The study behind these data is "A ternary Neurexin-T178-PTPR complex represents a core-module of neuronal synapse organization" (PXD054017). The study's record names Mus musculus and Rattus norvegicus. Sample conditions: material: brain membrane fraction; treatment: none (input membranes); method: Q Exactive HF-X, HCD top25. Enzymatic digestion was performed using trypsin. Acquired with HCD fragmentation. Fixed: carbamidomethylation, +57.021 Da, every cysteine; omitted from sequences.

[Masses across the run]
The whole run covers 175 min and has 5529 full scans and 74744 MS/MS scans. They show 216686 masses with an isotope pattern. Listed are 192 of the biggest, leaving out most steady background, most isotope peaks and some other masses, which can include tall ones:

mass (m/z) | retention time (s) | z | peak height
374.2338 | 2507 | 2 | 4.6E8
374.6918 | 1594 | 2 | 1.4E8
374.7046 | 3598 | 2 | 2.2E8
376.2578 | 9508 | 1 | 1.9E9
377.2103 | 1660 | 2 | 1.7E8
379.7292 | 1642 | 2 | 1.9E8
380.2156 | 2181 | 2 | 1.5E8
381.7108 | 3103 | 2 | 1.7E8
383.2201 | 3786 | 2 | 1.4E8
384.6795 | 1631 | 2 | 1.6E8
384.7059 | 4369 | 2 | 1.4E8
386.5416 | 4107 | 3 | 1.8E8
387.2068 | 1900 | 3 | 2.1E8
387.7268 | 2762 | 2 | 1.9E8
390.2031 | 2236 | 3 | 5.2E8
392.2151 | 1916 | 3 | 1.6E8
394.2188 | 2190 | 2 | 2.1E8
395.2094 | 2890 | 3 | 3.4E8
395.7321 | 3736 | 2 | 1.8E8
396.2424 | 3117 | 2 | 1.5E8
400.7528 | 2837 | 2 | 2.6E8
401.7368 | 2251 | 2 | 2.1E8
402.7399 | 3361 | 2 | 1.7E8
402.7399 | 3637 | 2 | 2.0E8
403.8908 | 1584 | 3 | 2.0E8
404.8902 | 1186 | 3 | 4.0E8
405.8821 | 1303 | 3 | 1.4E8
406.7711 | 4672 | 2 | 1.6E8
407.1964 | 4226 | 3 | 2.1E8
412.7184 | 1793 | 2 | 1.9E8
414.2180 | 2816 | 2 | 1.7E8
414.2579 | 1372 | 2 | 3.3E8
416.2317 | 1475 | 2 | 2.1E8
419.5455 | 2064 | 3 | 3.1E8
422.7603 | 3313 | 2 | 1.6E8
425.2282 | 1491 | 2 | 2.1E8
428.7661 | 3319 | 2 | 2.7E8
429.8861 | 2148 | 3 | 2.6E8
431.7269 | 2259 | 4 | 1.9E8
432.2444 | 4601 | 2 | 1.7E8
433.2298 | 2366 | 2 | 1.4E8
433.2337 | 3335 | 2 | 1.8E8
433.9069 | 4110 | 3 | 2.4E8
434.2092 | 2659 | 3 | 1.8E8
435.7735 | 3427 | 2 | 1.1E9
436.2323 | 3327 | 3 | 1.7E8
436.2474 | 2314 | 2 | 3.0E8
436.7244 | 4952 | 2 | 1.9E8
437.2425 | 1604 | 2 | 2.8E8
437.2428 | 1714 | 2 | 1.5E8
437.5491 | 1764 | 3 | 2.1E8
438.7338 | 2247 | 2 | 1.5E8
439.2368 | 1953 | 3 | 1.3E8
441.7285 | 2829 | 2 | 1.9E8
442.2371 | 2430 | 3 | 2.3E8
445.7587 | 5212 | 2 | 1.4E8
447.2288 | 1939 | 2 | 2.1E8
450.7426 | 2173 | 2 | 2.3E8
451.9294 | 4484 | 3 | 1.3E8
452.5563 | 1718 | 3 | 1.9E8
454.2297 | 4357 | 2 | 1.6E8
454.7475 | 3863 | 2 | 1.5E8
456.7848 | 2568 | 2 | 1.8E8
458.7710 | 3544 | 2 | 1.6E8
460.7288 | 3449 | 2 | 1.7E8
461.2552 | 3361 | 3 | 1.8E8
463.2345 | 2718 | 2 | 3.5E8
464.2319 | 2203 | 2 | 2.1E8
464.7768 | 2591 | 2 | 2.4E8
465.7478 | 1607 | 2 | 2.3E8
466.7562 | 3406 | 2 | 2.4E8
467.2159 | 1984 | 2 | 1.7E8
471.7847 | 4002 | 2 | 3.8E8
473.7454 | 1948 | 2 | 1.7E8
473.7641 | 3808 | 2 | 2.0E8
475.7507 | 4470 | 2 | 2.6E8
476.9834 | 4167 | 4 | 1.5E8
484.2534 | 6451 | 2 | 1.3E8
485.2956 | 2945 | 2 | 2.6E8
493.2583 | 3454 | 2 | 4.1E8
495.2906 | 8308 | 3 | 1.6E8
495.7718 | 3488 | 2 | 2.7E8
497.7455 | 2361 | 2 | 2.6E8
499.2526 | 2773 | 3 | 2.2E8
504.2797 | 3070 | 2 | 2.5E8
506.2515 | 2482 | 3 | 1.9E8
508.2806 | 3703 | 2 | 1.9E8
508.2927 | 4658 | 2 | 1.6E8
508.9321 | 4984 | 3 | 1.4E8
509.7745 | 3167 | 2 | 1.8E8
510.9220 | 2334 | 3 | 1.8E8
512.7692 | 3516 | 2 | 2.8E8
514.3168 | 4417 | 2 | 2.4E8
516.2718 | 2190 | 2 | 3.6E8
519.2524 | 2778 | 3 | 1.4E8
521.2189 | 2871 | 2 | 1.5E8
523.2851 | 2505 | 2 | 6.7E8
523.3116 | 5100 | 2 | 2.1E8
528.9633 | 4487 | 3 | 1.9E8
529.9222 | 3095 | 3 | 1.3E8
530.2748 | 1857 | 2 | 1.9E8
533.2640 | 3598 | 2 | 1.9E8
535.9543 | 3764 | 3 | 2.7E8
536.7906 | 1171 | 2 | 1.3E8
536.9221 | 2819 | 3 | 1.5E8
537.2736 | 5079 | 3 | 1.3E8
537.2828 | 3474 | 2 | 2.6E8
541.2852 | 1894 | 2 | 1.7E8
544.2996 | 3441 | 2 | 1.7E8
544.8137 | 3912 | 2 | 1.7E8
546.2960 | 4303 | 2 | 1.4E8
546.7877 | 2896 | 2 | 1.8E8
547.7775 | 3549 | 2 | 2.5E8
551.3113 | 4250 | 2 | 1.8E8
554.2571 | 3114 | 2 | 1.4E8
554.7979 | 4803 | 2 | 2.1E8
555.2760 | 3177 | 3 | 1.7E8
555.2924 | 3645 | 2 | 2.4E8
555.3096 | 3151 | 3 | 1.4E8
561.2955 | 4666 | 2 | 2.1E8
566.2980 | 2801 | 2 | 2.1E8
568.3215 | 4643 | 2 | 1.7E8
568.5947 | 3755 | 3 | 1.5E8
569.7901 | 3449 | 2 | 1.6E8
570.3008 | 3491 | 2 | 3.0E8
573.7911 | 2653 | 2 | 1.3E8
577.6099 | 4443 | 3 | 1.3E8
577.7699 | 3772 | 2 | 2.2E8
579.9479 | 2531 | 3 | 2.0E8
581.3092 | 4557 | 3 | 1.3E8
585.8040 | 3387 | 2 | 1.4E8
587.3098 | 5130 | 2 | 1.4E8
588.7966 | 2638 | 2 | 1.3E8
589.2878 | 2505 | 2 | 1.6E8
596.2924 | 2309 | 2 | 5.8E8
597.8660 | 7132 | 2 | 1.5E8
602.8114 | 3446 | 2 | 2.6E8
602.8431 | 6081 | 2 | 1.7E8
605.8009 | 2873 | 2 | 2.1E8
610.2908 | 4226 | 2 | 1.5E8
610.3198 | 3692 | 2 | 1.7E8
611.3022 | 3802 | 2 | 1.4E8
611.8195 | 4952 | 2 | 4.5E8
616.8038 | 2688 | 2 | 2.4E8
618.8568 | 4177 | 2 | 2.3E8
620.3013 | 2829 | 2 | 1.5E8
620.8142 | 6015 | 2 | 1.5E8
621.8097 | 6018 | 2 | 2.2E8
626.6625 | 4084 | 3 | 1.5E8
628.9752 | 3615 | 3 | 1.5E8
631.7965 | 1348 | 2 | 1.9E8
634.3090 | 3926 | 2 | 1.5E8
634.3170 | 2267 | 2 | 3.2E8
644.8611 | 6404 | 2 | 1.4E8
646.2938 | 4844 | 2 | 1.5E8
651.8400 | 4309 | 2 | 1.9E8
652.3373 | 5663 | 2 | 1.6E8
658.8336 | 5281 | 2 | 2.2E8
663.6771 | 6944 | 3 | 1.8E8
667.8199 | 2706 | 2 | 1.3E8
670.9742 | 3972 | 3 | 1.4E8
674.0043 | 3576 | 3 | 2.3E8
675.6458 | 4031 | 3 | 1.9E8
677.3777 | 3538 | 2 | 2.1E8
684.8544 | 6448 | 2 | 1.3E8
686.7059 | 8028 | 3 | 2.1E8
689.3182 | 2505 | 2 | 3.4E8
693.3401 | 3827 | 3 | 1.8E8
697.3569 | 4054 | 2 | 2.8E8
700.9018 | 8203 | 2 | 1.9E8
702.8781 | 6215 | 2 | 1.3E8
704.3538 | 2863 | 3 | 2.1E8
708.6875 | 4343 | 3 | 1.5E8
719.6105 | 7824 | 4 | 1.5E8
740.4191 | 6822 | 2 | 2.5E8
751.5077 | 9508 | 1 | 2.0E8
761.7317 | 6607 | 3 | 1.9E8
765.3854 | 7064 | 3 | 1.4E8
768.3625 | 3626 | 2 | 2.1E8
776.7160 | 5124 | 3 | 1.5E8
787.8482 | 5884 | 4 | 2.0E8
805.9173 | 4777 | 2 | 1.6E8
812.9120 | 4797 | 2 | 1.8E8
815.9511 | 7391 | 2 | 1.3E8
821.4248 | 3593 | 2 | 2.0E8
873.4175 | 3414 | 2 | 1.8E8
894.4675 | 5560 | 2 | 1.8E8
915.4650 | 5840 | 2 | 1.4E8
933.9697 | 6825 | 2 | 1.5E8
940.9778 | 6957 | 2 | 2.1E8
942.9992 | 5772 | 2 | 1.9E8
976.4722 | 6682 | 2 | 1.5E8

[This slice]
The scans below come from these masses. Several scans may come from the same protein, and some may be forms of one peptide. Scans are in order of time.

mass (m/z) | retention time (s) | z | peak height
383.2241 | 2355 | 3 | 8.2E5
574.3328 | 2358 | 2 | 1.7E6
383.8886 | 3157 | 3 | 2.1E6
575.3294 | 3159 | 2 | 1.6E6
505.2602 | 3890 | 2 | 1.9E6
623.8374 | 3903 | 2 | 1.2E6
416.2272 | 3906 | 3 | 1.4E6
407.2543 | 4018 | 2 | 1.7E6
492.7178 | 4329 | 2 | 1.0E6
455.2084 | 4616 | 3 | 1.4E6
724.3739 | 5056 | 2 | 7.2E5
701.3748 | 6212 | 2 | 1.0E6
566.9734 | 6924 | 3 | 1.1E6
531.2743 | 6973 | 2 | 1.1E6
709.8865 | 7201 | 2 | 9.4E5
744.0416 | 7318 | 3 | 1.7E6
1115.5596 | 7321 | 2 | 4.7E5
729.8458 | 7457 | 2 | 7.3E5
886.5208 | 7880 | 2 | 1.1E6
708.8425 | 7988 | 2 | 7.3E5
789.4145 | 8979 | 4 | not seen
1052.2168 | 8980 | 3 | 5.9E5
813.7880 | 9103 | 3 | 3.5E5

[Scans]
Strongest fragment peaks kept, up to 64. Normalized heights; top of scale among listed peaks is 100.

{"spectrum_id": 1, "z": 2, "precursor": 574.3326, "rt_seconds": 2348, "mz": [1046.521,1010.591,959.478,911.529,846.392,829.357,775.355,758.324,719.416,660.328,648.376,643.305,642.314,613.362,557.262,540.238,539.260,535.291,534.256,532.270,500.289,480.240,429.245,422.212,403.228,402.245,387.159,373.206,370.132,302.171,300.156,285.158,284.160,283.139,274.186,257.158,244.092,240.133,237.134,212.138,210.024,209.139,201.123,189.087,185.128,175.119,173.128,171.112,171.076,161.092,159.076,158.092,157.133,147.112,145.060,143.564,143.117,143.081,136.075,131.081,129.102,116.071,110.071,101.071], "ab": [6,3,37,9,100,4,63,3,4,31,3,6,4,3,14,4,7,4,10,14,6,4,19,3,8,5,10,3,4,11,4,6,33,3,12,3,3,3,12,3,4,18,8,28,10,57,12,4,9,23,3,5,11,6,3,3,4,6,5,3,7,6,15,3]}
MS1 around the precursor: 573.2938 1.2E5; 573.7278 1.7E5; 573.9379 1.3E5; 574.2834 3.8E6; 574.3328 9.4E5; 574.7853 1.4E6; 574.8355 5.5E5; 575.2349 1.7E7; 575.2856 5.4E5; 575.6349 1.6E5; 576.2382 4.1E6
Ion assignments: 147.11 = y1 +K, 429.25 = y4 +PGQ, 500.29 = y5 +A, 613.36 = y6 +I, 911.53 = y9 +NAL, 1010.59 = y10 +V, 237.13 = b2 +HV, 422.21 = b4 +NA, 535.29 = b5 +L, 648.38 = b6 +I, 719.42 = b7 +A, 129.10 = y1-H2O, 257.16 = y2-H2O, 209.14 = a2, 101.07 = imm(Q), 110.07 = imm(H)
Putative IDs:
  HVNALIAPGQK: probable
From: ATP-binding cassette sub-family C member 8 (Abcc8, B2RUS7)

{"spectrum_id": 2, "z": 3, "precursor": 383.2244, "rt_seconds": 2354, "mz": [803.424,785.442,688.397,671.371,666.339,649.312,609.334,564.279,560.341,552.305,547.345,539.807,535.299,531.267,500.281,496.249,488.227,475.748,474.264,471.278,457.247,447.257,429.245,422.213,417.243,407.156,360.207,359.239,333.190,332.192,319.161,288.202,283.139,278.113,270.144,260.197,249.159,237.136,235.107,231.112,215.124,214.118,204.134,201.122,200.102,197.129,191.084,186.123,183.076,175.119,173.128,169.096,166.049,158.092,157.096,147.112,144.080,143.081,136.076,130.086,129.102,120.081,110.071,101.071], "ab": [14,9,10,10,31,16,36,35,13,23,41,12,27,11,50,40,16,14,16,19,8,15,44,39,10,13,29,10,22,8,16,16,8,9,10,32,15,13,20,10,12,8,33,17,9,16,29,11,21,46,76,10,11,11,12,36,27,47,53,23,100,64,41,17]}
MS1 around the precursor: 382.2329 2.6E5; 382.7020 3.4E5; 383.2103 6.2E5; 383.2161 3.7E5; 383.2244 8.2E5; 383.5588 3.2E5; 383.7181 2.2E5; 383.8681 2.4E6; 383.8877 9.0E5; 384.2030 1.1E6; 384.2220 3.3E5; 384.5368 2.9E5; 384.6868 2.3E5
Same neutral mass as scan 1, in a different charge state and at about the same time. The peaks in common include scan 1's b2, b4, b5, y1, y4 and y5.
Ion assignments: 147.11 = y1 +K, 332.19 = y3 +GQ, 429.25 = y4 +P, 215.12 = y4 2+, 500.28 = y5 +A, 237.14 = b2 +HV, 422.21 = b4 +NA, 535.30 = b5 +L, 360.21 = b7 2+ +IA, 129.10 = y1-H2O, 130.09 = y1-NH3, 283.14 = internal PGQ, 101.07 = imm(Q), 110.07 = imm(H)
Putative IDs:
  HVNALIAPGQK: secure
From: ATP-binding cassette sub-family C member 8 (Abcc8, B2RUS7)

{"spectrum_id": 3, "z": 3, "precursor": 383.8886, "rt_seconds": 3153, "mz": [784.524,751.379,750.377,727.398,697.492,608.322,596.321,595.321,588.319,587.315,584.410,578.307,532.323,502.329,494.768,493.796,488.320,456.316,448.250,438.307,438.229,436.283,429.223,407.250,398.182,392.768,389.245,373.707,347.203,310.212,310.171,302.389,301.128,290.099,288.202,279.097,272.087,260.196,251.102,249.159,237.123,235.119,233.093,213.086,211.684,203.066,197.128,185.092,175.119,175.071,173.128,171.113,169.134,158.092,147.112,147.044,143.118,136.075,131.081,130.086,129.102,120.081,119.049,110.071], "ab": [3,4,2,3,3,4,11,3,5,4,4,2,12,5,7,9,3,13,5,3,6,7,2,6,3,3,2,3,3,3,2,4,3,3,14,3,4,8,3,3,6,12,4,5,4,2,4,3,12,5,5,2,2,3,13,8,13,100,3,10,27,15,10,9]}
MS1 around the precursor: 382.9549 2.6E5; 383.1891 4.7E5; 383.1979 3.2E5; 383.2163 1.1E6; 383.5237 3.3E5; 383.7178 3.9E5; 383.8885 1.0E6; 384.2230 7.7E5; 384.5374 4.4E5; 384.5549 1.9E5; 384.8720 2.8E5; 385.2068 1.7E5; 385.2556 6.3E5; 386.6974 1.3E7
Ion assignments: 147.11 = y1 +K, 260.20 = y2 +L, 456.32 = y4 +PV, 584.41 = y5 +K, 697.49 = y6 +L, 784.52 = y7 +S, 392.77 = y7 2+, 436.28 = y8 2+ +S, 493.80 = y9 2+ +D, 279.10 = b2 +YD, 129.10 = y1-H2O, 130.09 = y1-NH3, 438.31 = y4-H2O, 251.10 = a2, 272.09 = internal DSS-H2O, 290.10 = internal DSS, 310.21 = internal PVL, 136.08 = imm(Y)
Putative IDs:
  YDSSLKPVLK: secure
From: ATP-binding cassette sub-family C member 8 (Abcc8, B2RUS7)

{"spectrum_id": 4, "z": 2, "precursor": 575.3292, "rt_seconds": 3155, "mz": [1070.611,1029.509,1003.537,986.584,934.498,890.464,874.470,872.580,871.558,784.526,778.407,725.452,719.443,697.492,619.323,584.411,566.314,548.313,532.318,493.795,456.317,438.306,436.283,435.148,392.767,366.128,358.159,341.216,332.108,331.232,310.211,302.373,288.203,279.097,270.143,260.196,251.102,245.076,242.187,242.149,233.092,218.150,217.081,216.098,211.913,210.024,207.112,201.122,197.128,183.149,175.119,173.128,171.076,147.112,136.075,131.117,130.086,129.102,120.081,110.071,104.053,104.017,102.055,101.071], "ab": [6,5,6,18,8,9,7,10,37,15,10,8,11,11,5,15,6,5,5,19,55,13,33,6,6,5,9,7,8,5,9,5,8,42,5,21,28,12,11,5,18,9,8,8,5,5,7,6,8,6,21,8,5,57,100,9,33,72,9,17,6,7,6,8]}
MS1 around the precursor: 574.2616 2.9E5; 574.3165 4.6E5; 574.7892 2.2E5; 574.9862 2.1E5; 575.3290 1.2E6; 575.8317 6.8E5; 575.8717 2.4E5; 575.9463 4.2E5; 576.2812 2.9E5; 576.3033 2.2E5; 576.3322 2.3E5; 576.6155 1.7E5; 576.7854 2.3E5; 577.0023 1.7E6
The same neutral mass as scan 3, at another charge and at about the same time. Shared peaks include scan 3's y2, y4, y5, y6, y7, y7 2+, y8 2+ and y9 2+.
Ion assignments: 147.11 = y1 +K, 260.20 = y2 +L, 456.32 = y4 +PV, 584.41 = y5 +K, 697.49 = y6 +L, 784.53 = y7 +S, 392.77 = y7 2+, 871.56 = y8 +S, 436.28 = y8 2+, 986.58 = y9 +D, 493.80 = y9 2+, 279.10 = b2 +YD, 366.13 = b3 +S, 890.46 = b8, 1003.54 = b9 +L, 129.10 = y1-H2O, 130.09 = y1-NH3, 242.19 = y2-H2O, 438.31 = y4-H2O, 435.15 = b4-H2O, 251.10 = a2, 173.13 = internal SL-CO, 197.13 = internal PV, 201.12 = internal SL, 310.21 = internal PVL, 136.08 = imm(Y)
Putative IDs:
  YDSSLKPVLK: secure
From: ATP-binding cassette sub-family C member 8 (Abcc8, B2RUS7)

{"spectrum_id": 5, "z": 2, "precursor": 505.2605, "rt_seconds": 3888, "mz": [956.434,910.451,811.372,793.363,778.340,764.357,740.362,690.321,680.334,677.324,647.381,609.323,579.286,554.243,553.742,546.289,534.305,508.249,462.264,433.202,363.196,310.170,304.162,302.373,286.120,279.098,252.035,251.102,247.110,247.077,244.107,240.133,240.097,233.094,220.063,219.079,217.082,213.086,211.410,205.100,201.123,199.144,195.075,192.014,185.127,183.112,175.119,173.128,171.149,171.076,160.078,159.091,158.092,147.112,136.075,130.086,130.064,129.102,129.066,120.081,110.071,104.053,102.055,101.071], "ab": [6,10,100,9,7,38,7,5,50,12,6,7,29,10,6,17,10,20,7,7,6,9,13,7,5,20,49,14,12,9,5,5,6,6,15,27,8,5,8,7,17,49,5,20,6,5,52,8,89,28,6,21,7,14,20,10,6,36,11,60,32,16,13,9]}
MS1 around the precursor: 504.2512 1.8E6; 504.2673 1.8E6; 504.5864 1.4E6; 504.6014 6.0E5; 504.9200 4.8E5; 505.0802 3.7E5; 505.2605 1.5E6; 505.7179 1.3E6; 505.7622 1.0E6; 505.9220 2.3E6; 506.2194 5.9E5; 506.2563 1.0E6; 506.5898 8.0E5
Ion assignments: 175.12 = y1 +R, 508.25 = y4 +FAD, 579.29 = y5 +A, 680.33 = y6 +T, 811.37 = y7 +M, 910.45 = y8 +V, 199.14 = b2 +VV, 158.09 = y1-NH3, 793.36 = y7-H2O, 171.15 = a2, 205.10 = internal MT-CO, 233.09 = internal MT, 104.05 = imm(M), 120.08 = imm(F)
Putative IDs:
  VVMTAFADR: secure
From: ATP-binding cassette sub-family C member 8 (Abcc8, B2RUS7) (or a close relative)

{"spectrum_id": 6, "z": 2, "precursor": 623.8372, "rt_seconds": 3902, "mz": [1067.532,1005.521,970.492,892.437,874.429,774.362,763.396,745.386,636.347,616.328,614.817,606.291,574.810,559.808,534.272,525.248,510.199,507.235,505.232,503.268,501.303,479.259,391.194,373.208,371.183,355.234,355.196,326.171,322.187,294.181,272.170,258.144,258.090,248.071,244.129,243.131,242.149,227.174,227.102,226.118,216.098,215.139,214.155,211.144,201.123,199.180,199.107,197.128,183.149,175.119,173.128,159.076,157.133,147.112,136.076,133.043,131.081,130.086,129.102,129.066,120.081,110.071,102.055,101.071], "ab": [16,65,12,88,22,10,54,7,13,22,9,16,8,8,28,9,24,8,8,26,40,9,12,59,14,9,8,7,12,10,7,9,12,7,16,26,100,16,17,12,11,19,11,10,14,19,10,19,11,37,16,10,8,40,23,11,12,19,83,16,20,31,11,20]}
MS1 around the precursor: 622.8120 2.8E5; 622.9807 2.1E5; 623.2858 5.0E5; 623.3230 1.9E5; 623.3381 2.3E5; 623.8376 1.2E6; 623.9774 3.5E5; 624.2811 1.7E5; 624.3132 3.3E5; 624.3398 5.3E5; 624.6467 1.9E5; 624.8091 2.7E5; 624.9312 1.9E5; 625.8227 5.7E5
Ion assignments: 147.11 = y1 +K, 373.21 = y3 +PE, 501.30 = y4 +K, 616.33 = y5 +D, 763.40 = y6 +F, 892.44 = y7 +E, 1005.52 = y8 +L, 503.27 = y8 2+, 559.81 = y9 2+ +I, 129.07 = b2 +GA, 242.15 = b3 +I, 355.23 = b4 +L, 129.10 = y1-H2O, 130.09 = y1-NH3, 258.14 = y2-H2O, 355.20 = y3-H2O, 745.39 = y6-H2O, 874.43 = y7-H2O, 101.07 = a2, 214.16 = a3, 199.11 = internal PE-CO, 199.18 = internal IL-CO, 215.14 = internal LE-CO, 227.10 = internal PE, 227.17 = internal IL, 243.13 = internal LE, 244.13 = internal DK, 391.19 = internal FDK, 505.23 = internal LEFD, 102.06 = imm(E), 120.08 = imm(F)
Putative IDs:
  GAILEFDKPEK: secure
From: ATP-binding cassette sub-family C member 8 (Abcc8, B2RUS7)

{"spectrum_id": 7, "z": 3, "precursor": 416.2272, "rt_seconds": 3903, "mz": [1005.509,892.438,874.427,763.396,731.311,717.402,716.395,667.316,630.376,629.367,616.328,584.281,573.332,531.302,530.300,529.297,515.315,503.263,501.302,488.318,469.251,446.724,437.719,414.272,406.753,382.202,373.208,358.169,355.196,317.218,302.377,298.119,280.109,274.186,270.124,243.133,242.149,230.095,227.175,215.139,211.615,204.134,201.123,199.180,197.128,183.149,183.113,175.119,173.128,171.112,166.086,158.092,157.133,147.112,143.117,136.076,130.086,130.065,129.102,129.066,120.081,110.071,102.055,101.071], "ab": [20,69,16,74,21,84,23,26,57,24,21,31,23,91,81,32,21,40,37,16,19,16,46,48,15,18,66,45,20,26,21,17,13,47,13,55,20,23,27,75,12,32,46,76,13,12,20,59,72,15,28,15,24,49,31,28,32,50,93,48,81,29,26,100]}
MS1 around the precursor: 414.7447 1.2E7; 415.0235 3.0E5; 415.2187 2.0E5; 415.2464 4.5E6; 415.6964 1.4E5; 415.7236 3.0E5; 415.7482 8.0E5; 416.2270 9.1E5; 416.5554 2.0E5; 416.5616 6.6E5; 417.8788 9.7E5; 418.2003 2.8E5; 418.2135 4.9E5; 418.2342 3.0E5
The same neutral mass as scan 6, in a different charge state and at about the same time. Shared peaks include scan 6's b3, y1, y3, y4, y5, y6, y7 and y8 2+.
Ion assignments: 147.11 = y1 +K, 373.21 = y3 +PE, 501.30 = y4 +K, 616.33 = y5 +D, 763.40 = y6 +F, 382.20 = y6 2+, 892.44 = y7 +E, 446.72 = y7 2+, 503.26 = y8 2+ +L, 129.07 = b2 +GA, 242.15 = b3 +I, 129.10 = y1-H2O, 130.09 = y1-NH3, 355.20 = y3-H2O, 874.43 = y7-H2O, 437.72 = y7-H2O 2+, 101.07 = a2, 102.06 = imm(E), 120.08 = imm(F)
Putative IDs:
  GAILEFDKPEK: secure
From: ATP-binding cassette sub-family C member 8 (Abcc8, B2RUS7)

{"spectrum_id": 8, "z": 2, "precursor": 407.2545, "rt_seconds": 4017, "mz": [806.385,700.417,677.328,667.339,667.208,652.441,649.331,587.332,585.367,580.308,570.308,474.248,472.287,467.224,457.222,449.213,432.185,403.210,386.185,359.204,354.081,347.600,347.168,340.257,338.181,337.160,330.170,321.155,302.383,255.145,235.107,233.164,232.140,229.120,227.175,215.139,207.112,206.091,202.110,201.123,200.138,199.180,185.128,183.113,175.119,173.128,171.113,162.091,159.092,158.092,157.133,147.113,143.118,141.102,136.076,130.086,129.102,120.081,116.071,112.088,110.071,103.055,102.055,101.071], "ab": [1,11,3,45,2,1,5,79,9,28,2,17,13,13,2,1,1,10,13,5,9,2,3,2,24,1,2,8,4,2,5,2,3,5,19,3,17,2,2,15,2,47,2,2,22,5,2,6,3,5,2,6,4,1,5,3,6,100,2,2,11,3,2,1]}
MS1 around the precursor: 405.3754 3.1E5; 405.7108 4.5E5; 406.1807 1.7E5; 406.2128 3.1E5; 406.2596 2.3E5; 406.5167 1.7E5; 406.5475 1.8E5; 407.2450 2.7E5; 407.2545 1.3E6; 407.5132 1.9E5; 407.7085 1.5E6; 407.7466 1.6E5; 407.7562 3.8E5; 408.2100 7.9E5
Ion assignments: 175.12 = y1 +R, 403.21 = y3 +PM, 474.25 = y4 +A, 587.33 = y5 +L, 700.42 = y6 +I, 227.18 = b2 +II, 340.26 = b3 +L, 158.09 = y1-NH3, 386.19 = y3-NH3, 457.22 = y4-NH3, 570.31 = y5-NH3, 199.18 = a2, 112.09 = imm(R-NH3)
Putative IDs:
  IILAPMR: secure
From: ATP-binding cassette sub-family C member 8 (Abcc8, B2RUS7)

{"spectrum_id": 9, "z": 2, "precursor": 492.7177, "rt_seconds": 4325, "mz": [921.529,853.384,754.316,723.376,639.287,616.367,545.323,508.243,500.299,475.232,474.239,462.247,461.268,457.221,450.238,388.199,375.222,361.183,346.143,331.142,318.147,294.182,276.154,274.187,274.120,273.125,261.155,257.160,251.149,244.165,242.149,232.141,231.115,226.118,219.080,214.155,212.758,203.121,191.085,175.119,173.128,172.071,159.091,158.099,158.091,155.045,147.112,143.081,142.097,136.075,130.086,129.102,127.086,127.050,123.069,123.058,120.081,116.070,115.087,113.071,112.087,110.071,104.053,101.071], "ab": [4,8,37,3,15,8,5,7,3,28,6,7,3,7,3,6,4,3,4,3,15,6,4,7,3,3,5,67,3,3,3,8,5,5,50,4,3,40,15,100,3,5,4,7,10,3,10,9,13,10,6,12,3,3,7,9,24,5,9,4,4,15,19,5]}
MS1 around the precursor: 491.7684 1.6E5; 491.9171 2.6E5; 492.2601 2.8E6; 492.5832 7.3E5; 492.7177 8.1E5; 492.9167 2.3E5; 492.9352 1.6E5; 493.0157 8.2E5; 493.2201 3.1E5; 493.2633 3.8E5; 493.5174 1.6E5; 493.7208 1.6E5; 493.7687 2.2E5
Ion assignments: 175.12 = y1 +R, 232.14 = y2 +G, 361.18 = y3 +E, 508.24 = y4 +F, 639.29 = y5 +M, 754.32 = y6 +D, 853.38 = y7 +V, 231.12 = b2 +MV, 346.14 = b3 +D, 158.09 = y1-NH3, 203.12 = a2, 318.15 = a3, 104.05 = imm(M), 112.09 = imm(R-NH3), 120.08 = imm(F)
Putative IDs:
  MVDMFEGR: secure
From: ATP-binding cassette sub-family C member 8 (Abcc8, B2RUS7)

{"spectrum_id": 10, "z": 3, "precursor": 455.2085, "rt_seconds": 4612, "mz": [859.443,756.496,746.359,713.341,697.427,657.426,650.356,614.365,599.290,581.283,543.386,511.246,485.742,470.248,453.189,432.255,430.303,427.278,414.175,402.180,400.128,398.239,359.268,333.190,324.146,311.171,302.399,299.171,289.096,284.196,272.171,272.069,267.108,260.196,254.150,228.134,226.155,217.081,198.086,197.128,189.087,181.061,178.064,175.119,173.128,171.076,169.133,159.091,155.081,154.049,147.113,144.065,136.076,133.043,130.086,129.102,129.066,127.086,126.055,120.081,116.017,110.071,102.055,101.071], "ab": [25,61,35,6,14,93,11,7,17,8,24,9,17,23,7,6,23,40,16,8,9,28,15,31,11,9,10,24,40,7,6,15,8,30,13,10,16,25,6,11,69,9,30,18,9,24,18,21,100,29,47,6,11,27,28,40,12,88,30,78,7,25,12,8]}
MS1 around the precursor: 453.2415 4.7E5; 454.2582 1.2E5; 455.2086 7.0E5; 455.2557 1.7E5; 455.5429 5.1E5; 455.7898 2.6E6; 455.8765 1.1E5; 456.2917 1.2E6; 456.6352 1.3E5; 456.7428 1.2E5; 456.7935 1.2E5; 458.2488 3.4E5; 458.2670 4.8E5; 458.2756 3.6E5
Ion assignments: 147.11 = y1 +K, 333.19 = y2 +W, 470.25 = y3 +H, 599.29 = y4 +E, 746.36 = y5 +F, 859.44 = y6 +L, 217.08 = b2 +SE, 129.10 = y1-H2O, 130.09 = y1-NH3, 581.28 = y4-H2O, 485.74 = y7-NH3 2+, 189.09 = a2, 402.18 = internal CQL, 414.18 = internal FEH, 453.19 = internal EHW, 101.07 = imm(Q), 102.06 = imm(E), 110.07 = imm(H), 120.08 = imm(F), 133.04 = imm(C(cam)), 159.09 = imm(W)
Putative IDs:
  SECQLFEHWK: secure
From: ATP-binding cassette sub-family C member 8 (Abcc8, B2RUS7)
Likely interfering peptide: GPVNLAVLK, charge 2, m/z 455.79; its peaks: 155.08 = b2, 254.15 = b3, 260.20 = y2, 359.27 = y3, 430.30 = y4, 543.39 = y5, 657.43 = y6, 756.50 = y7

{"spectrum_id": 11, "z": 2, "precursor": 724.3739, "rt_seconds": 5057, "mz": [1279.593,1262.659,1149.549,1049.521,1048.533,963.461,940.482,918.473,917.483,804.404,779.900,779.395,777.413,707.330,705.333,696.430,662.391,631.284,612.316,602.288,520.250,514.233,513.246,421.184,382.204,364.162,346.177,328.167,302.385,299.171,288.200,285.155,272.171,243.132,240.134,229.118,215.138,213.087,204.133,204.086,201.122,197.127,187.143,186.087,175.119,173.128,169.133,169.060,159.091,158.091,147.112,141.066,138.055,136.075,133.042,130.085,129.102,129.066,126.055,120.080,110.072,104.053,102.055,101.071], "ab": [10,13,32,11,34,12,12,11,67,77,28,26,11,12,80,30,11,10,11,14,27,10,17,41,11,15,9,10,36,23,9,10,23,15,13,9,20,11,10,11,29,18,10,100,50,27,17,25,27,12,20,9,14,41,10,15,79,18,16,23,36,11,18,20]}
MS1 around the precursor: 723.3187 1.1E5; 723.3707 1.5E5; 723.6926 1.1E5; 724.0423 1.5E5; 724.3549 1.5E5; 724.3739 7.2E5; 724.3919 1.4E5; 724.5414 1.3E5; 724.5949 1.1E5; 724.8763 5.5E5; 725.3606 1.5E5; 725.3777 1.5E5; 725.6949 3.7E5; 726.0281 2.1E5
Ion assignments: 147.11 = y1 +K, 204.13 = y2 +G, 364.16 = y3 +C, 421.18 = y4 +G, 520.25 = y5 +V, 705.33 = y7 +GQ, 804.40 = y8 +V, 917.48 = y9 +I, 1048.53 = y10 +M, 1149.55 = y11 +T, 1262.66 = y12 +L, 186.09 = b2 +GQ, 299.17 = b3 +L, 129.10 = y1-H2O, 130.09 = y1-NH3, 631.28 = y6-NH3, 169.06 = b2-NH3, 382.20 = b4-H2O, 513.25 = b5-H2O, 514.23 = b5-NH3, 158.09 = a2, 187.14 = internal LT-CO, 197.13 = internal LT-H2O, 215.14 = internal LT, 285.16 = internal VGQ, 328.17 = internal LTM-H2O, 346.18 = internal LTM, 101.07 = imm(Q), 104.05 = imm(M), 133.04 = imm(C(cam)), 918.47 = y9 isotope, 1049.52 = y10 isotope
Putative IDs:
  GQLTMIVGQVGCGK: secure
From: ATP-binding cassette sub-family C member 8 (Abcc8, B2RUS7) (or a close relative)

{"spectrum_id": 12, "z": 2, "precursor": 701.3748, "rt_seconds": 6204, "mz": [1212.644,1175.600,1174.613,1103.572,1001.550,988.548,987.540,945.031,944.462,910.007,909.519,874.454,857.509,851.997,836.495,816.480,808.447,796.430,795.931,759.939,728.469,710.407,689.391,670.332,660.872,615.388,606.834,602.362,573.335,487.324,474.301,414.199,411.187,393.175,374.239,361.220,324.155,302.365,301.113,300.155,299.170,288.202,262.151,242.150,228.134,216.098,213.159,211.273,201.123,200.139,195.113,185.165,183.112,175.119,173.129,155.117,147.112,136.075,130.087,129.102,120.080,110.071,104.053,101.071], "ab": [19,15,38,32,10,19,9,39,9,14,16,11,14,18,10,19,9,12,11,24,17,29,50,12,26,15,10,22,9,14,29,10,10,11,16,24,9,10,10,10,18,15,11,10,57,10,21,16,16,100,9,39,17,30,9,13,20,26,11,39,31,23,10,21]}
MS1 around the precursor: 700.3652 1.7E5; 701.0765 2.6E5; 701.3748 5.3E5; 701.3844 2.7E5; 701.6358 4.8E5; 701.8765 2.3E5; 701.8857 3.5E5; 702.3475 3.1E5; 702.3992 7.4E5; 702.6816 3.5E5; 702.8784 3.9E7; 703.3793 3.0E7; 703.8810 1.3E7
Ion assignments: 147.11 = y1 +K, 374.24 = y4 +GAV, 487.32 = y5 +L, 615.39 = y6 +Q, 728.47 = y7 +I, 857.51 = y8 +E, 988.55 = y9 +M, 1103.57 = y10 +D, 1174.61 = y11 +A, 228.13 = b2 +NL, 299.17 = b3 +A, 414.20 = b4 +D, 129.10 = y1-H2O, 130.09 = y1-NH3, 200.14 = a2, 242.15 = internal LGA, 300.16 = internal LAD, 101.07 = imm(Q), 104.05 = imm(M), 1175.60 = y11 isotope
Putative IDs:
  NLADMEIQLGAVK: secure
From: ATP-binding cassette sub-family C member 8 (Abcc8, B2RUS7)
Likely interfering peptide: KKPDPLEIGYQAHLPPESLSQLVSR, charge 4, m/z 701.39; its peaks: 175.12 = y1, 262.15 = y2, 361.22 = y3, 474.30 = y4, 602.36 = y5, 689.39 = y6, 808.45 = b7, 1212.64 = y11

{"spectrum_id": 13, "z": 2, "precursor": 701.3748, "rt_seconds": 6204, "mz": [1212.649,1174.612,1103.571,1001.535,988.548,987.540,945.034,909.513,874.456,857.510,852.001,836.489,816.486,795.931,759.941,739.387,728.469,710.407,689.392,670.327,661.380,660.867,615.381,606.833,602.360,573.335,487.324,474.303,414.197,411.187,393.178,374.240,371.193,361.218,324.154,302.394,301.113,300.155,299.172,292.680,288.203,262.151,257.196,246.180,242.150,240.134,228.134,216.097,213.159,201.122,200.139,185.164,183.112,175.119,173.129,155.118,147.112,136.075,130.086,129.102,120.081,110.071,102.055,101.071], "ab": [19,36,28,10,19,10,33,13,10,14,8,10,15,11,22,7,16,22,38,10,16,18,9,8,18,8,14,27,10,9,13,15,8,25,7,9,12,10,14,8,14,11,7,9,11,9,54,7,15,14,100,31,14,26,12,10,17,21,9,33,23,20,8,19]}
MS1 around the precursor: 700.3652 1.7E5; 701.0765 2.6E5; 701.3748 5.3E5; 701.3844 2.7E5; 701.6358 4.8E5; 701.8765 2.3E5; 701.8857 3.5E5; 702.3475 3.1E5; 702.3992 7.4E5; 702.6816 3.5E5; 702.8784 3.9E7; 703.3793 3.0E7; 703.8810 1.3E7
The same precursor as scan 12 and at about the same time. Recurring here: scan 12's y4, y5, y6, y7, y8, y9, y10 and y11.
Ion assignments: 147.11 = y1 +K, 246.18 = y2 +V, 374.24 = y4 +GA, 487.32 = y5 +L, 615.38 = y6 +Q, 728.47 = y7 +I, 857.51 = y8 +E, 988.55 = y9 +M, 1103.57 = y10 +D, 1174.61 = y11 +A, 228.13 = b2 +NL, 299.17 = b3 +A, 414.20 = b4 +D, 129.10 = y1-H2O, 130.09 = y1-NH3, 200.14 = a2, 242.15 = internal LGA, 300.16 = internal LAD, 371.19 = internal EIQ, 101.07 = imm(Q), 102.06 = imm(E)
Putative IDs:
  NLADMEIQLGAVK: secure
From: ATP-binding cassette sub-family C member 8 (Abcc8, B2RUS7)
Likely interfering peptide: KKPDPLEIGYQAHLPPESLSQLVSR, charge 4, m/z 701.39; its peaks: 175.12 = y1, 257.20 = b2, 262.15 = y2, 361.22 = y3, 474.30 = y4, 602.36 = y5, 689.39 = y6, 1212.65 = y11

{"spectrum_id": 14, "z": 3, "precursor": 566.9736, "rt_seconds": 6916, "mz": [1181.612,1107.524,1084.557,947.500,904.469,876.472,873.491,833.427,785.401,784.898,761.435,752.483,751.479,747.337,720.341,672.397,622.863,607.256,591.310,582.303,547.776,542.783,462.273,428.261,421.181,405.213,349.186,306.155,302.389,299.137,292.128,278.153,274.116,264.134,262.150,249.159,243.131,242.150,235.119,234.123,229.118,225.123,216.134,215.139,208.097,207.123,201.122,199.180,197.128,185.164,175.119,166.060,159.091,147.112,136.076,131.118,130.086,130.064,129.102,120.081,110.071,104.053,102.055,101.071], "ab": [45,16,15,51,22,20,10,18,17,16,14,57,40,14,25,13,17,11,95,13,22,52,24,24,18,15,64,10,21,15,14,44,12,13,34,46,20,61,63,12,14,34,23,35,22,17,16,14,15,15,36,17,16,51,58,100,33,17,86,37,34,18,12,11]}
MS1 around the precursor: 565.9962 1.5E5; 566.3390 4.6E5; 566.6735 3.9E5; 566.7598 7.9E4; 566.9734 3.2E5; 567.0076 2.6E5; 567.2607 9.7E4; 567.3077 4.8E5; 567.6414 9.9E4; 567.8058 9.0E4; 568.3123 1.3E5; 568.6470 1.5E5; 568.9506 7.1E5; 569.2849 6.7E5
Ion assignments: 147.11 = y1 +K, 278.15 = y2 +M, 349.19 = y3 +A, 462.27 = y4 +I, 761.44 = y6 +WI, 947.50 = y8 +AD, 1084.56 = y9 +H, 542.78 = y9 2+, 1181.61 = y10 +P, 591.31 = y10 2+, 242.15 = b2 +LQ, 405.21 = b3 +Y, 129.10 = y1-H2O, 130.09 = y1-NH3, 582.30 = y10-H2O 2+, 784.90 = y13-NH3 2+, 225.12 = b2-NH3, 1107.52 = b9-NH3, 207.12 = internal PH-CO, 235.12 = internal PH, 264.13 = internal QY-CO, 292.13 = internal QY, 306.16 = internal PHA, 421.18 = internal PHAD, 607.26 = internal PHADW, 720.34 = internal PHADWI, 101.07 = imm(Q), 104.05 = imm(M), 110.07 = imm(H), 136.08 = imm(Y), 159.09 = imm(W), 785.40 = y13-NH3 2+ isotope
Putative IDs:
  LQYLPHADWIIAMK: secure
From: ATP-binding cassette sub-family C member 8 (Abcc8, B2RUS7)

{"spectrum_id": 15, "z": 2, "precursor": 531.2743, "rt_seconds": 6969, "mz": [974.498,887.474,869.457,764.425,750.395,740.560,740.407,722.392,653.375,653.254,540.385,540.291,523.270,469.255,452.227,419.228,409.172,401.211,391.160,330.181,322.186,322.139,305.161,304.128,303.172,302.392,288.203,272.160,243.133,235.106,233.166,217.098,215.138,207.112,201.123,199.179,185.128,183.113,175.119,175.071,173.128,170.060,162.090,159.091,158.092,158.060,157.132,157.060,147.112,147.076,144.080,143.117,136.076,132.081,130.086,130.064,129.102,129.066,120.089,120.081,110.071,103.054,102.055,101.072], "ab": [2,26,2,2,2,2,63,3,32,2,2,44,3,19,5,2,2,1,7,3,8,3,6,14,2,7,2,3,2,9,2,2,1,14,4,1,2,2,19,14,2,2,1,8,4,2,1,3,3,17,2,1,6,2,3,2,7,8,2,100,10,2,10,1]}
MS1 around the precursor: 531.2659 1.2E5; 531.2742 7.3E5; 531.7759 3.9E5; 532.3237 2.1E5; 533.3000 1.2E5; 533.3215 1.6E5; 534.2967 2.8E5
Ion assignments: 175.12 = y1 +R, 322.19 = y2 +F, 469.26 = y3 +F, 540.29 = y4 +A, 653.38 = y5 +L, 740.41 = y6 +S, 887.47 = y7 +F, 974.50 = y8 +S, 175.07 = b2 +SS, 322.14 = b3 +F, 409.17 = b4 +S, 158.09 = y1-NH3, 305.16 = y2-NH3, 452.23 = y3-NH3, 523.27 = y4-NH3, 722.39 = y6-H2O, 869.46 = y7-H2O, 157.06 = b2-H2O, 304.13 = b3-H2O, 391.16 = b4-H2O, 147.08 = a2, 157.13 = internal LA-CO, 173.13 = internal SL-CO, 183.11 = internal SL-H2O, 185.13 = internal LA, 201.12 = internal SL, 207.11 = internal SF-CO, 217.10 = internal SF-H2O, 235.11 = internal SF, 272.16 = internal SLA, 419.23 = internal FSLA, 120.08 = imm(F)
Putative IDs:
  SSFSLAFFR: secure
From: ATP-binding cassette sub-family C member 8 (Abcc8, B2RUS7)

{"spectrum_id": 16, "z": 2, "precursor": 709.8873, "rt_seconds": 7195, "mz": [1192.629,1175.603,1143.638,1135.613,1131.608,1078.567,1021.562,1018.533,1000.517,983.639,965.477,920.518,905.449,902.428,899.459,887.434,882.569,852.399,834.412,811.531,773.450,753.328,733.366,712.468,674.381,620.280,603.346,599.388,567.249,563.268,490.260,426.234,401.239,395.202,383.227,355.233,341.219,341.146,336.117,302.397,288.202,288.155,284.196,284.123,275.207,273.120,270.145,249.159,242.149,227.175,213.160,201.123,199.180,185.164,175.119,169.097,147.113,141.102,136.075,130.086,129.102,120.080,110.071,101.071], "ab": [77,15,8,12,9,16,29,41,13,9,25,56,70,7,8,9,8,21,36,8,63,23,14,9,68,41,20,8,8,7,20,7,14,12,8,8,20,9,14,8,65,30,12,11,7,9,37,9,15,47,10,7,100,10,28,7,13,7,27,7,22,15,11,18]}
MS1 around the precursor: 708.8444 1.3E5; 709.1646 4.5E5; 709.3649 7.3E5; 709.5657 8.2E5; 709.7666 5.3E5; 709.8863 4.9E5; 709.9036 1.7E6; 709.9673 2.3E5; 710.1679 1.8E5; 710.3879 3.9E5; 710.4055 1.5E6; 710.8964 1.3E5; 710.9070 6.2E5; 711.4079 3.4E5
Ion assignments: 175.12 = y1 +R, 620.28 = y5, 733.37 = y6 +L, 834.41 = y7 +T, 905.45 = y8 +A, 1018.53 = y9 +L, 1131.61 = y10 +L, 288.16 = b3 +SSL, 401.24 = b4 +L, 887.43 = y8-H2O, 1000.52 = y9-H2O, 270.15 = b3-H2O, 383.23 = b4-H2O, 101.07 = imm(Q)
Putative IDs:
  SSLLLATLGEMQR: secure
From: ATP-binding cassette sub-family C member 8 (Abcc8, B2RUS7)

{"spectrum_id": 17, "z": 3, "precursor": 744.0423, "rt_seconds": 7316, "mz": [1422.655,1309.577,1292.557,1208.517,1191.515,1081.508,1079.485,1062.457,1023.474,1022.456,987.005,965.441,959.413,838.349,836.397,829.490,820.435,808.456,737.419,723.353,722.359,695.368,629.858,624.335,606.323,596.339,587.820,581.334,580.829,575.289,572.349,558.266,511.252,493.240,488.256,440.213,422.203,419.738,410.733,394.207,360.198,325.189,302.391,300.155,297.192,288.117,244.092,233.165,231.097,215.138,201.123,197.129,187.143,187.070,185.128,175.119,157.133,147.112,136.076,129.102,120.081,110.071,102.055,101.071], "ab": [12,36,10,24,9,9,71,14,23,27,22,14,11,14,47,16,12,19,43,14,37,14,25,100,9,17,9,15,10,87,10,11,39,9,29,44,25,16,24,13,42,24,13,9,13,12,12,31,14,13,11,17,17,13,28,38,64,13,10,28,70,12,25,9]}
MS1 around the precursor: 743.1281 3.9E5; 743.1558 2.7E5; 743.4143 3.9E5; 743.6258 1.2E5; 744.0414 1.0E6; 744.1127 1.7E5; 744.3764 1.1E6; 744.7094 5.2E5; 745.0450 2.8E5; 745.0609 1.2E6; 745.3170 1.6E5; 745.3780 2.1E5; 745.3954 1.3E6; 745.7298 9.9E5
Ion assignments: 175.12 = y1 +R, 360.20 = y3 +GQ, 488.26 = y4 +Q, 575.29 = y5 +S, 722.36 = y6 +F, 836.40 = y7 +N, 965.44 = y8 +E, 1022.46 = y9 +G, 1079.49 = y10 +G, 1208.52 = y11 +E, 1309.58 = y12 +T, 1422.66 = y13 +I, 185.13 = b2 +AL, 624.34 = b7, 695.37 = b8 +A, 808.46 = b9 +I, 558.27 = y5-NH3, 1062.46 = y10-NH3, 1292.56 = y12-NH3, 606.32 = b7-H2O, 157.13 = a2, 596.34 = a7, 187.07 = internal DA, 187.14 = internal IT-CO, 197.13 = internal IT-H2O, 215.14 = internal IT, 231.10 = internal TE, 244.09 = internal EN, 288.12 = internal TEG, 300.16 = internal LDA, 325.19 = internal LPGG, 440.21 = internal PGGLD, 511.25 = internal PGGLDA, 101.07 = imm(Q), 102.06 = imm(E), 120.08 = imm(F), 723.35 = y6 isotope, 1023.47 = y9 isotope
Putative IDs:
  ALPGGLDAIITEGGENFSQGQR: probable
From: ATP-binding cassette sub-family C member 8 (Abcc8, B2RUS7)

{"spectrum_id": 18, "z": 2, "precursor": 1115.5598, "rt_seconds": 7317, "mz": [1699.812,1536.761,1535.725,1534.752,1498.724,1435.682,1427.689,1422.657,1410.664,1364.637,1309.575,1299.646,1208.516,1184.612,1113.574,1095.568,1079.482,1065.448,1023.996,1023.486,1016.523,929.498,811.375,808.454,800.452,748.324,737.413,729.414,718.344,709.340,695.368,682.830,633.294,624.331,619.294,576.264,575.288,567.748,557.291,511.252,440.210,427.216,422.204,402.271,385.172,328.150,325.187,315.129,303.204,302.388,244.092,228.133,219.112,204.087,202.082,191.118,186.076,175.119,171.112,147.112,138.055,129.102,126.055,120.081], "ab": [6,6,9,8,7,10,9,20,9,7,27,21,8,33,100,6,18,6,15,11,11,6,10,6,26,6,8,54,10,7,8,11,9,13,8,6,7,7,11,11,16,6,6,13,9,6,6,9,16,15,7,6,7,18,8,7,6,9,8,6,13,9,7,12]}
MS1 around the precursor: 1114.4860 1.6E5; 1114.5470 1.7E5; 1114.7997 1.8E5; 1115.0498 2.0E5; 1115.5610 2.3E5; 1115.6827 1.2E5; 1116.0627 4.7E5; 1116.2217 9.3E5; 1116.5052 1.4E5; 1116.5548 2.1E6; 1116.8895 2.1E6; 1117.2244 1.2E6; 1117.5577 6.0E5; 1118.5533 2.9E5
Same neutral mass as scan 17, at another charge and at about the same time. Shared peaks include scan 17's b8, b9, y1, y5, y10, y11, y12 and y13.
Ion assignments: 175.12 = y1 +R, 575.29 = y5, 1079.48 = y10, 1208.52 = y11 +E, 1309.58 = y12 +T, 1422.66 = y13 +I, 1535.73 = y14 +I, 1023.49 = y20 2+, 624.33 = b7, 695.37 = b8 +A, 808.45 = b9 +I, 228.13 = internal GGL, 244.09 = internal EGG, 325.19 = internal LPGG, 440.21 = internal PGGLD, 511.25 = internal PGGLDA, 120.08 = imm(F), 1024.00 = y20 2+ isotope
Putative IDs:
  ALPGGLDAIITEGGENFSQGQR: probable
From: ATP-binding cassette sub-family C member 8 (Abcc8, B2RUS7)

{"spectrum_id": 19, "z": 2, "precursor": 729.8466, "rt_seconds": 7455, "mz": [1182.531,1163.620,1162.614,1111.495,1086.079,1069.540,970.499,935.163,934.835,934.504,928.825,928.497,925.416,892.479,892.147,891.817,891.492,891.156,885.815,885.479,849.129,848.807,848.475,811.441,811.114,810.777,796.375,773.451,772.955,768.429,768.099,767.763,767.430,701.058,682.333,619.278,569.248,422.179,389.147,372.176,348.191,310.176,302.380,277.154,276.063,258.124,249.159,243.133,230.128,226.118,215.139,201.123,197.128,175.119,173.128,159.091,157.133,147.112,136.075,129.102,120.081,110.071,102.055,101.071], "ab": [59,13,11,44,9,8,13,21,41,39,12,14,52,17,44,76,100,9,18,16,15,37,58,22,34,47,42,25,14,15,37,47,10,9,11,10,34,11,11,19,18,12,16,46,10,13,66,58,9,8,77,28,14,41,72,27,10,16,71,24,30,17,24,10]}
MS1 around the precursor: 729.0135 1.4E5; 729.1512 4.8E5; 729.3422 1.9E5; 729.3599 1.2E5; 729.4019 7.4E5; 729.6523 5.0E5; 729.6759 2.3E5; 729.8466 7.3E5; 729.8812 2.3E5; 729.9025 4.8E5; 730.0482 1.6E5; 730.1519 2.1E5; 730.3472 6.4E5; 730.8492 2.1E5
Ion assignments: 175.12 = y1 +R, 422.18 = y3 +CS, 569.25 = y4 +F, 682.33 = y5 +I, 796.38 = y6 +N, 925.42 = y7 +E, 1111.50 = y8 +W, 1182.53 = y9 +A, 277.15 = b2 +LY, 348.19 = b3 +A, 249.16 = a2, 102.06 = imm(E), 120.08 = imm(F), 136.08 = imm(Y), 159.09 = imm(W)
Putative IDs:
  LYAWENIFCSR: secure
From: ATP-binding cassette sub-family C member 8 (Abcc8, B2RUS7)

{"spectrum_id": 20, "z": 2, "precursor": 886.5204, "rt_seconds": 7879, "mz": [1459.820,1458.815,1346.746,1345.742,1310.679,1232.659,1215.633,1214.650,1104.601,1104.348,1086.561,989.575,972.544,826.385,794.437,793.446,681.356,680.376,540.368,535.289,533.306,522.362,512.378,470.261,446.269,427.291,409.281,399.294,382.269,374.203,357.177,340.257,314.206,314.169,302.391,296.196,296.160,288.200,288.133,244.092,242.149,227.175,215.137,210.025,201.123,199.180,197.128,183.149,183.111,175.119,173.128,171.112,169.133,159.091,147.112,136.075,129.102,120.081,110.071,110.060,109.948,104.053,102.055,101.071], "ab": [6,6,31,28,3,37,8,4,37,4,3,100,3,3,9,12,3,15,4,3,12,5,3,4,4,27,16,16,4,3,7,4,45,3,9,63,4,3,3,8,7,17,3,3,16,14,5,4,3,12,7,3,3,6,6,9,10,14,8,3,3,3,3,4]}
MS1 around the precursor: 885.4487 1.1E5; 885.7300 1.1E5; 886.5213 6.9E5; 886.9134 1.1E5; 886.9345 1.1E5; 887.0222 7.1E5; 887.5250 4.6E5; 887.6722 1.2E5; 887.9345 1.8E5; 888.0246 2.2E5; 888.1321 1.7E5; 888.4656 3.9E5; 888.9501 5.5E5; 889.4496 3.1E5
Ion assignments: 175.12 = y1 +R, 288.20 = y2 +I, 446.27 = y4 +GT, 533.31 = y5 +S, 680.38 = y6 +F, 793.45 = y7 +L, 989.58 = y9 +PV, 1104.60 = y10 +D, 1232.66 = y11 +Q, 1345.74 = y12 +L, 1458.82 = y13 +I, 201.12 = b2 +LS, 314.21 = b3 +I, 427.29 = b4 +I, 540.37 = b5 +L, 972.54 = y9-NH3, 1214.65 = y11-H2O, 1215.63 = y11-NH3, 183.11 = b2-H2O, 296.20 = b3-H2O, 409.28 = b4-H2O, 522.36 = b5-H2O, 173.13 = a2, 399.29 = a4, 512.38 = a5, 169.13 = internal PV-CO, 197.13 = internal PV, 199.18 = internal II-CO, 215.14 = internal TI, 227.18 = internal II, 242.15 = internal LQ, 244.09 = internal QD, 340.26 = internal IIL, 357.18 = internal LQD, 470.26 = internal ILQD, 101.07 = imm(Q), 120.08 = imm(F), 794.44 = y7 isotope, 1346.75 = y12 isotope, 1459.82 = y13 isotope
Putative IDs:
  LSIILQDPVLFSGTIR: secure
From: ATP-binding cassette sub-family C member 8 (Abcc8, B2RUS7)

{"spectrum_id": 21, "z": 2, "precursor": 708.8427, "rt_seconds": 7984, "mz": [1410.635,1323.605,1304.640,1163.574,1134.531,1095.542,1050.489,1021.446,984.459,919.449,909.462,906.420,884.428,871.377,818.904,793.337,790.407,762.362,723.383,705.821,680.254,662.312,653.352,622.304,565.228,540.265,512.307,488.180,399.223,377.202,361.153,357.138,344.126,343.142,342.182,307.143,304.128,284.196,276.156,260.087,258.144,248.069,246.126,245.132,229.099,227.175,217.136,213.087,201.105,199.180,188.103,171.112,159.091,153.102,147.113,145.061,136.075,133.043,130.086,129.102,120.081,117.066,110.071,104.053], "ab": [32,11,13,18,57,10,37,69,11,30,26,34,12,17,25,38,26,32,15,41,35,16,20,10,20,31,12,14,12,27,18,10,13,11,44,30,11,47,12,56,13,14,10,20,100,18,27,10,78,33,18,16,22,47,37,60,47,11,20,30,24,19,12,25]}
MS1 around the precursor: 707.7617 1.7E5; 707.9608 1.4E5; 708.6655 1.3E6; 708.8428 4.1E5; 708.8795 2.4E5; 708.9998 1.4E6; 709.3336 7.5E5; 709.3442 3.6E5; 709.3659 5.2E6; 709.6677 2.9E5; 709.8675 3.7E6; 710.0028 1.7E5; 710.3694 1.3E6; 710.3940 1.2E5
Ion assignments: 147.11 = y1 +K, 723.38 = y6, 909.46 = y7 +W, 1095.54 = y8 +W, 129.10 = y1-H2O, 130.09 = y1-NH3, 304.13 = b3-H2O, 104.05 = imm(M), 120.08 = imm(F), 136.08 = imm(Y), 159.09 = imm(W)
Putative IDs:
  GTYWWMNAFIK: probable
From: ATP-binding cassette sub-family C member 8 (Abcc8, B2RUS7)
Likely interfering peptide: SGDPMILSCLMEHLYTEK, charge 3, m/z 708.67; its peaks: 145.06 = b2, 260.09 = b3, 276.16 = y2, 357.14 = b4, 377.20 = y3, 488.18 = b5, 540.27 = y4, 653.35 = y5, 790.41 = y6, 919.45 = y7, 1050.49 = y8, 1163.57 = y9, 1323.61 = y10, 1410.64 = y11

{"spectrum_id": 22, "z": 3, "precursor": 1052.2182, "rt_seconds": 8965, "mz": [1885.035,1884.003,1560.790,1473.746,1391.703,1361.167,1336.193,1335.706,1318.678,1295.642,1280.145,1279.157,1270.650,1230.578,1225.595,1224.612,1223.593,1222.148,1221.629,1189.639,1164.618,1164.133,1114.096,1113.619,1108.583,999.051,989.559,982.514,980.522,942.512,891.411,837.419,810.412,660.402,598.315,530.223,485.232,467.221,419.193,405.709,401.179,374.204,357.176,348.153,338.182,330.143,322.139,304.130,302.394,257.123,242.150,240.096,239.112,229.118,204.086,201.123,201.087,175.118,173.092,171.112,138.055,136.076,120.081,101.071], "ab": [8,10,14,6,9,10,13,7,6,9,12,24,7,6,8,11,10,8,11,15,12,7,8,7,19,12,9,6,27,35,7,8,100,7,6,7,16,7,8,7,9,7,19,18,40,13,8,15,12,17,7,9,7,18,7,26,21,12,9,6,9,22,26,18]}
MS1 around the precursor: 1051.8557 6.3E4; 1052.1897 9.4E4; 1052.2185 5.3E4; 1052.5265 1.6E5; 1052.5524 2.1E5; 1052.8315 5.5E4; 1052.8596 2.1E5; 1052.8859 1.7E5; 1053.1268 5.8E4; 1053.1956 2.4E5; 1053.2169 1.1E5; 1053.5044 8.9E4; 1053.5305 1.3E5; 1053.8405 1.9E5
Ion assignments: 175.12 = y1 +R, 660.40 = y6, 989.56 = y9 +TVE, 1189.64 = y11 +AE, 1473.75 = y13 +HF, 1560.79 = y14 +S, 1884.00 = y17 +PLL, 942.51 = y17 2+, 999.05 = y18 2+ +L, 1113.62 = y20 2+ +TQ, 1164.13 = y21 2+ +T, 1221.63 = y22 2+ +D, 1279.16 = y23 2+ +D, 1335.71 = y24 2+ +L, 229.12 = b2 +DL, 357.18 = b3 +Q, 485.23 = b4 +Q, 598.32 = b5 +L, 1318.68 = y12-H2O, 1270.65 = y23-NH3 2+, 467.22 = b4-H2O, 201.12 = a2, 330.14 = internal FAE-H2O, 338.18 = internal LSH, 348.15 = internal FAE, 101.07 = imm(Q), 120.08 = imm(F), 1164.62 = y21 2+ isotope, 1222.15 = y22 2+ isotope, 1336.19 = y24 2+ isotope, 1885.04 = y17 isotope
Putative IDs:
  DLQQLDDTTQLPLLSHFAETVEGLTTIR: secure
From: ATP-binding cassette sub-family C member 8 (Abcc8, B2RUS7)

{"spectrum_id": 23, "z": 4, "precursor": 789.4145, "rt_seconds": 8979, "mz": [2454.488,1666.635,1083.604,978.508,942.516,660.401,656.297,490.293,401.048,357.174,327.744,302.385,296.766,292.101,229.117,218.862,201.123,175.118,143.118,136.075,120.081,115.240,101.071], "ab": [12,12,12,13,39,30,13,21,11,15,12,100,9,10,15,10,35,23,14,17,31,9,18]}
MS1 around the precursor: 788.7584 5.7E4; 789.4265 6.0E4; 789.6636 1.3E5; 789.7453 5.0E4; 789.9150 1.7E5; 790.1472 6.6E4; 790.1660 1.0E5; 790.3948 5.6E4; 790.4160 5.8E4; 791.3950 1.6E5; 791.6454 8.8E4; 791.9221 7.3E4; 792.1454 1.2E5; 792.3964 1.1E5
The same neutral mass as scan 22, in a different charge state and at about the same time. The peaks in common include scan 22's b2, b3, y1, y6 and y17 2+.
Ion assignments: 175.12 = y1 +R, 490.29 = y4 +TTI, 660.40 = y6 +GL, 942.52 = y17 2+, 229.12 = b2 +DL, 357.17 = b3 +Q, 201.12 = a2, 101.07 = imm(Q), 120.08 = imm(F)
Putative IDs:
  DLQQLDDTTQLPLLSHFAETVEGLTTIR: uncertain
From: ATP-binding cassette sub-family C member 8 (Abcc8, B2RUS7), if the peptide is right

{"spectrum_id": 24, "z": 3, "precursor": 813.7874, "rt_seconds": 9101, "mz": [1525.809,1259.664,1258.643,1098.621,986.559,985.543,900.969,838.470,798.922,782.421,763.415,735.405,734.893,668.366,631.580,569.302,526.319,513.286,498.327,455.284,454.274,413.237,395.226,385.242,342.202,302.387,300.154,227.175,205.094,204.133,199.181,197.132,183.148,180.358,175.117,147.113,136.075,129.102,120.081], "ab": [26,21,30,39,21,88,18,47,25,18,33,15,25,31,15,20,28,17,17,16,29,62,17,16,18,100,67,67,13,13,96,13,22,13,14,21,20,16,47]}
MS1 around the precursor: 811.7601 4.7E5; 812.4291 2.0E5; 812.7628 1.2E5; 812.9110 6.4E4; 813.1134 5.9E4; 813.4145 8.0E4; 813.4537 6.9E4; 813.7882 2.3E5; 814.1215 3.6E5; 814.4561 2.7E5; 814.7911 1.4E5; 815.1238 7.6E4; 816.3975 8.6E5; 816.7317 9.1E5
Ion assignments: 147.11 = y1 +K, 204.13 = y2 +G, 454.27 = y4 +HL, 569.30 = y5 +D, 668.37 = y6 +V, 838.47 = y8 +GI, 985.54 = y9 +F, 1098.62 = y10 +I, 1258.64 = y11 +C, 734.89 = y13 2+ +PL, 1525.81 = y14 +G, 763.42 = y14 2+, 798.92 = y15 2+ +A, 900.97 = y17 2+ +GF, 227.18 = b2 +IL, 413.24 = b4 +AD, 526.32 = b5 +L, 129.10 = y1-H2O, 395.23 = b4-H2O, 199.18 = a2, 385.24 = a4, 498.33 = a5, 205.09 = internal GF, 300.15 = internal LAD, 342.20 = internal DLL, 120.08 = imm(F), 455.28 = y4 isotope, 735.41 = y13 2+ isotope, 986.56 = y9 isotope, 1259.66 = y11 isotope
Putative IDs:
  ILADLLGFAGPLCIFGIVDHLGK: secure
From: ATP-binding cassette sub-family C member 8 (Abcc8, B2RUS7)

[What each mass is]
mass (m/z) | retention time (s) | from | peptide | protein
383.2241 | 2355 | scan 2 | HVNALIAPGQK | Abcc8
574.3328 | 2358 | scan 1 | HVNALIAPGQK | Abcc8
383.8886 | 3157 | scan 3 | YDSSLKPVLK | Abcc8
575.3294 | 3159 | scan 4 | YDSSLKPVLK | Abcc8
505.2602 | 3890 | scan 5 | VVMTAFADR | Abcc8 (or a close relative)
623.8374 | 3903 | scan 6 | GAILEFDKPEK | Abcc8
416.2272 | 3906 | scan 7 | GAILEFDKPEK | Abcc8
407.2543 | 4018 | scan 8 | IILAPMR | Abcc8
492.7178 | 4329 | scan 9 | MVDMFEGR | Abcc8
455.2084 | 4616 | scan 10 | SECQLFEHWK | Abcc8
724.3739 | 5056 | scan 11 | GQLTMIVGQVGCGK | Abcc8 (or a close relative)
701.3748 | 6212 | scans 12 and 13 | NLADMEIQLGAVK | Abcc8
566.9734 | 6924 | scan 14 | LQYLPHADWIIAMK | Abcc8
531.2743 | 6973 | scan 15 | SSFSLAFFR | Abcc8
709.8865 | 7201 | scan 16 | SSLLLATLGEMQR | Abcc8
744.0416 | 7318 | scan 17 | ALPGGLDAIITEGGENFSQGQR | Abcc8
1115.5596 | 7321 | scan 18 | ALPGGLDAIITEGGENFSQGQR | Abcc8
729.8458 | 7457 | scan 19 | LYAWENIFCSR | Abcc8
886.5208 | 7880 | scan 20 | LSIILQDPVLFSGTIR | Abcc8
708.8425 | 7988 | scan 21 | GTYWWMNAFIK | Abcc8
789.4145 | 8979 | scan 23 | DLQQLDDTTQLPLLSHFAETVEGLTTIR (uncertain) | Abcc8, if the peptide is right
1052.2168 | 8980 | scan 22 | DLQQLDDTTQLPLLSHFAETVEGLTTIR | Abcc8
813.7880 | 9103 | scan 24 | ILADLLGFAGPLCIFGIVDHLGK | Abcc8

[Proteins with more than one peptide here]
- Scans 1, 2, 3, 4, 5, 6, 7, 8, 9, 10, 11, 12, 13, 14, 15, 16, 17, 18, 19, 20, 21, 22 and 24: 18 peptides of ATP-binding cassette sub-family C member 8 (Abcc8, B2RUS7). These scans cover residues 228-238, 307-329, 511-521, 706-732, 897-910, 926-935, 1111-1117, 1194-1221, 1307-1319, 1360-1380, 1392-1408, 1428-1443, 1472-1493, 1529-1537 and 1561-1571 of its 1588 residues. 2 of the peptides could also come from a close relative. Scan 23 may belong here too.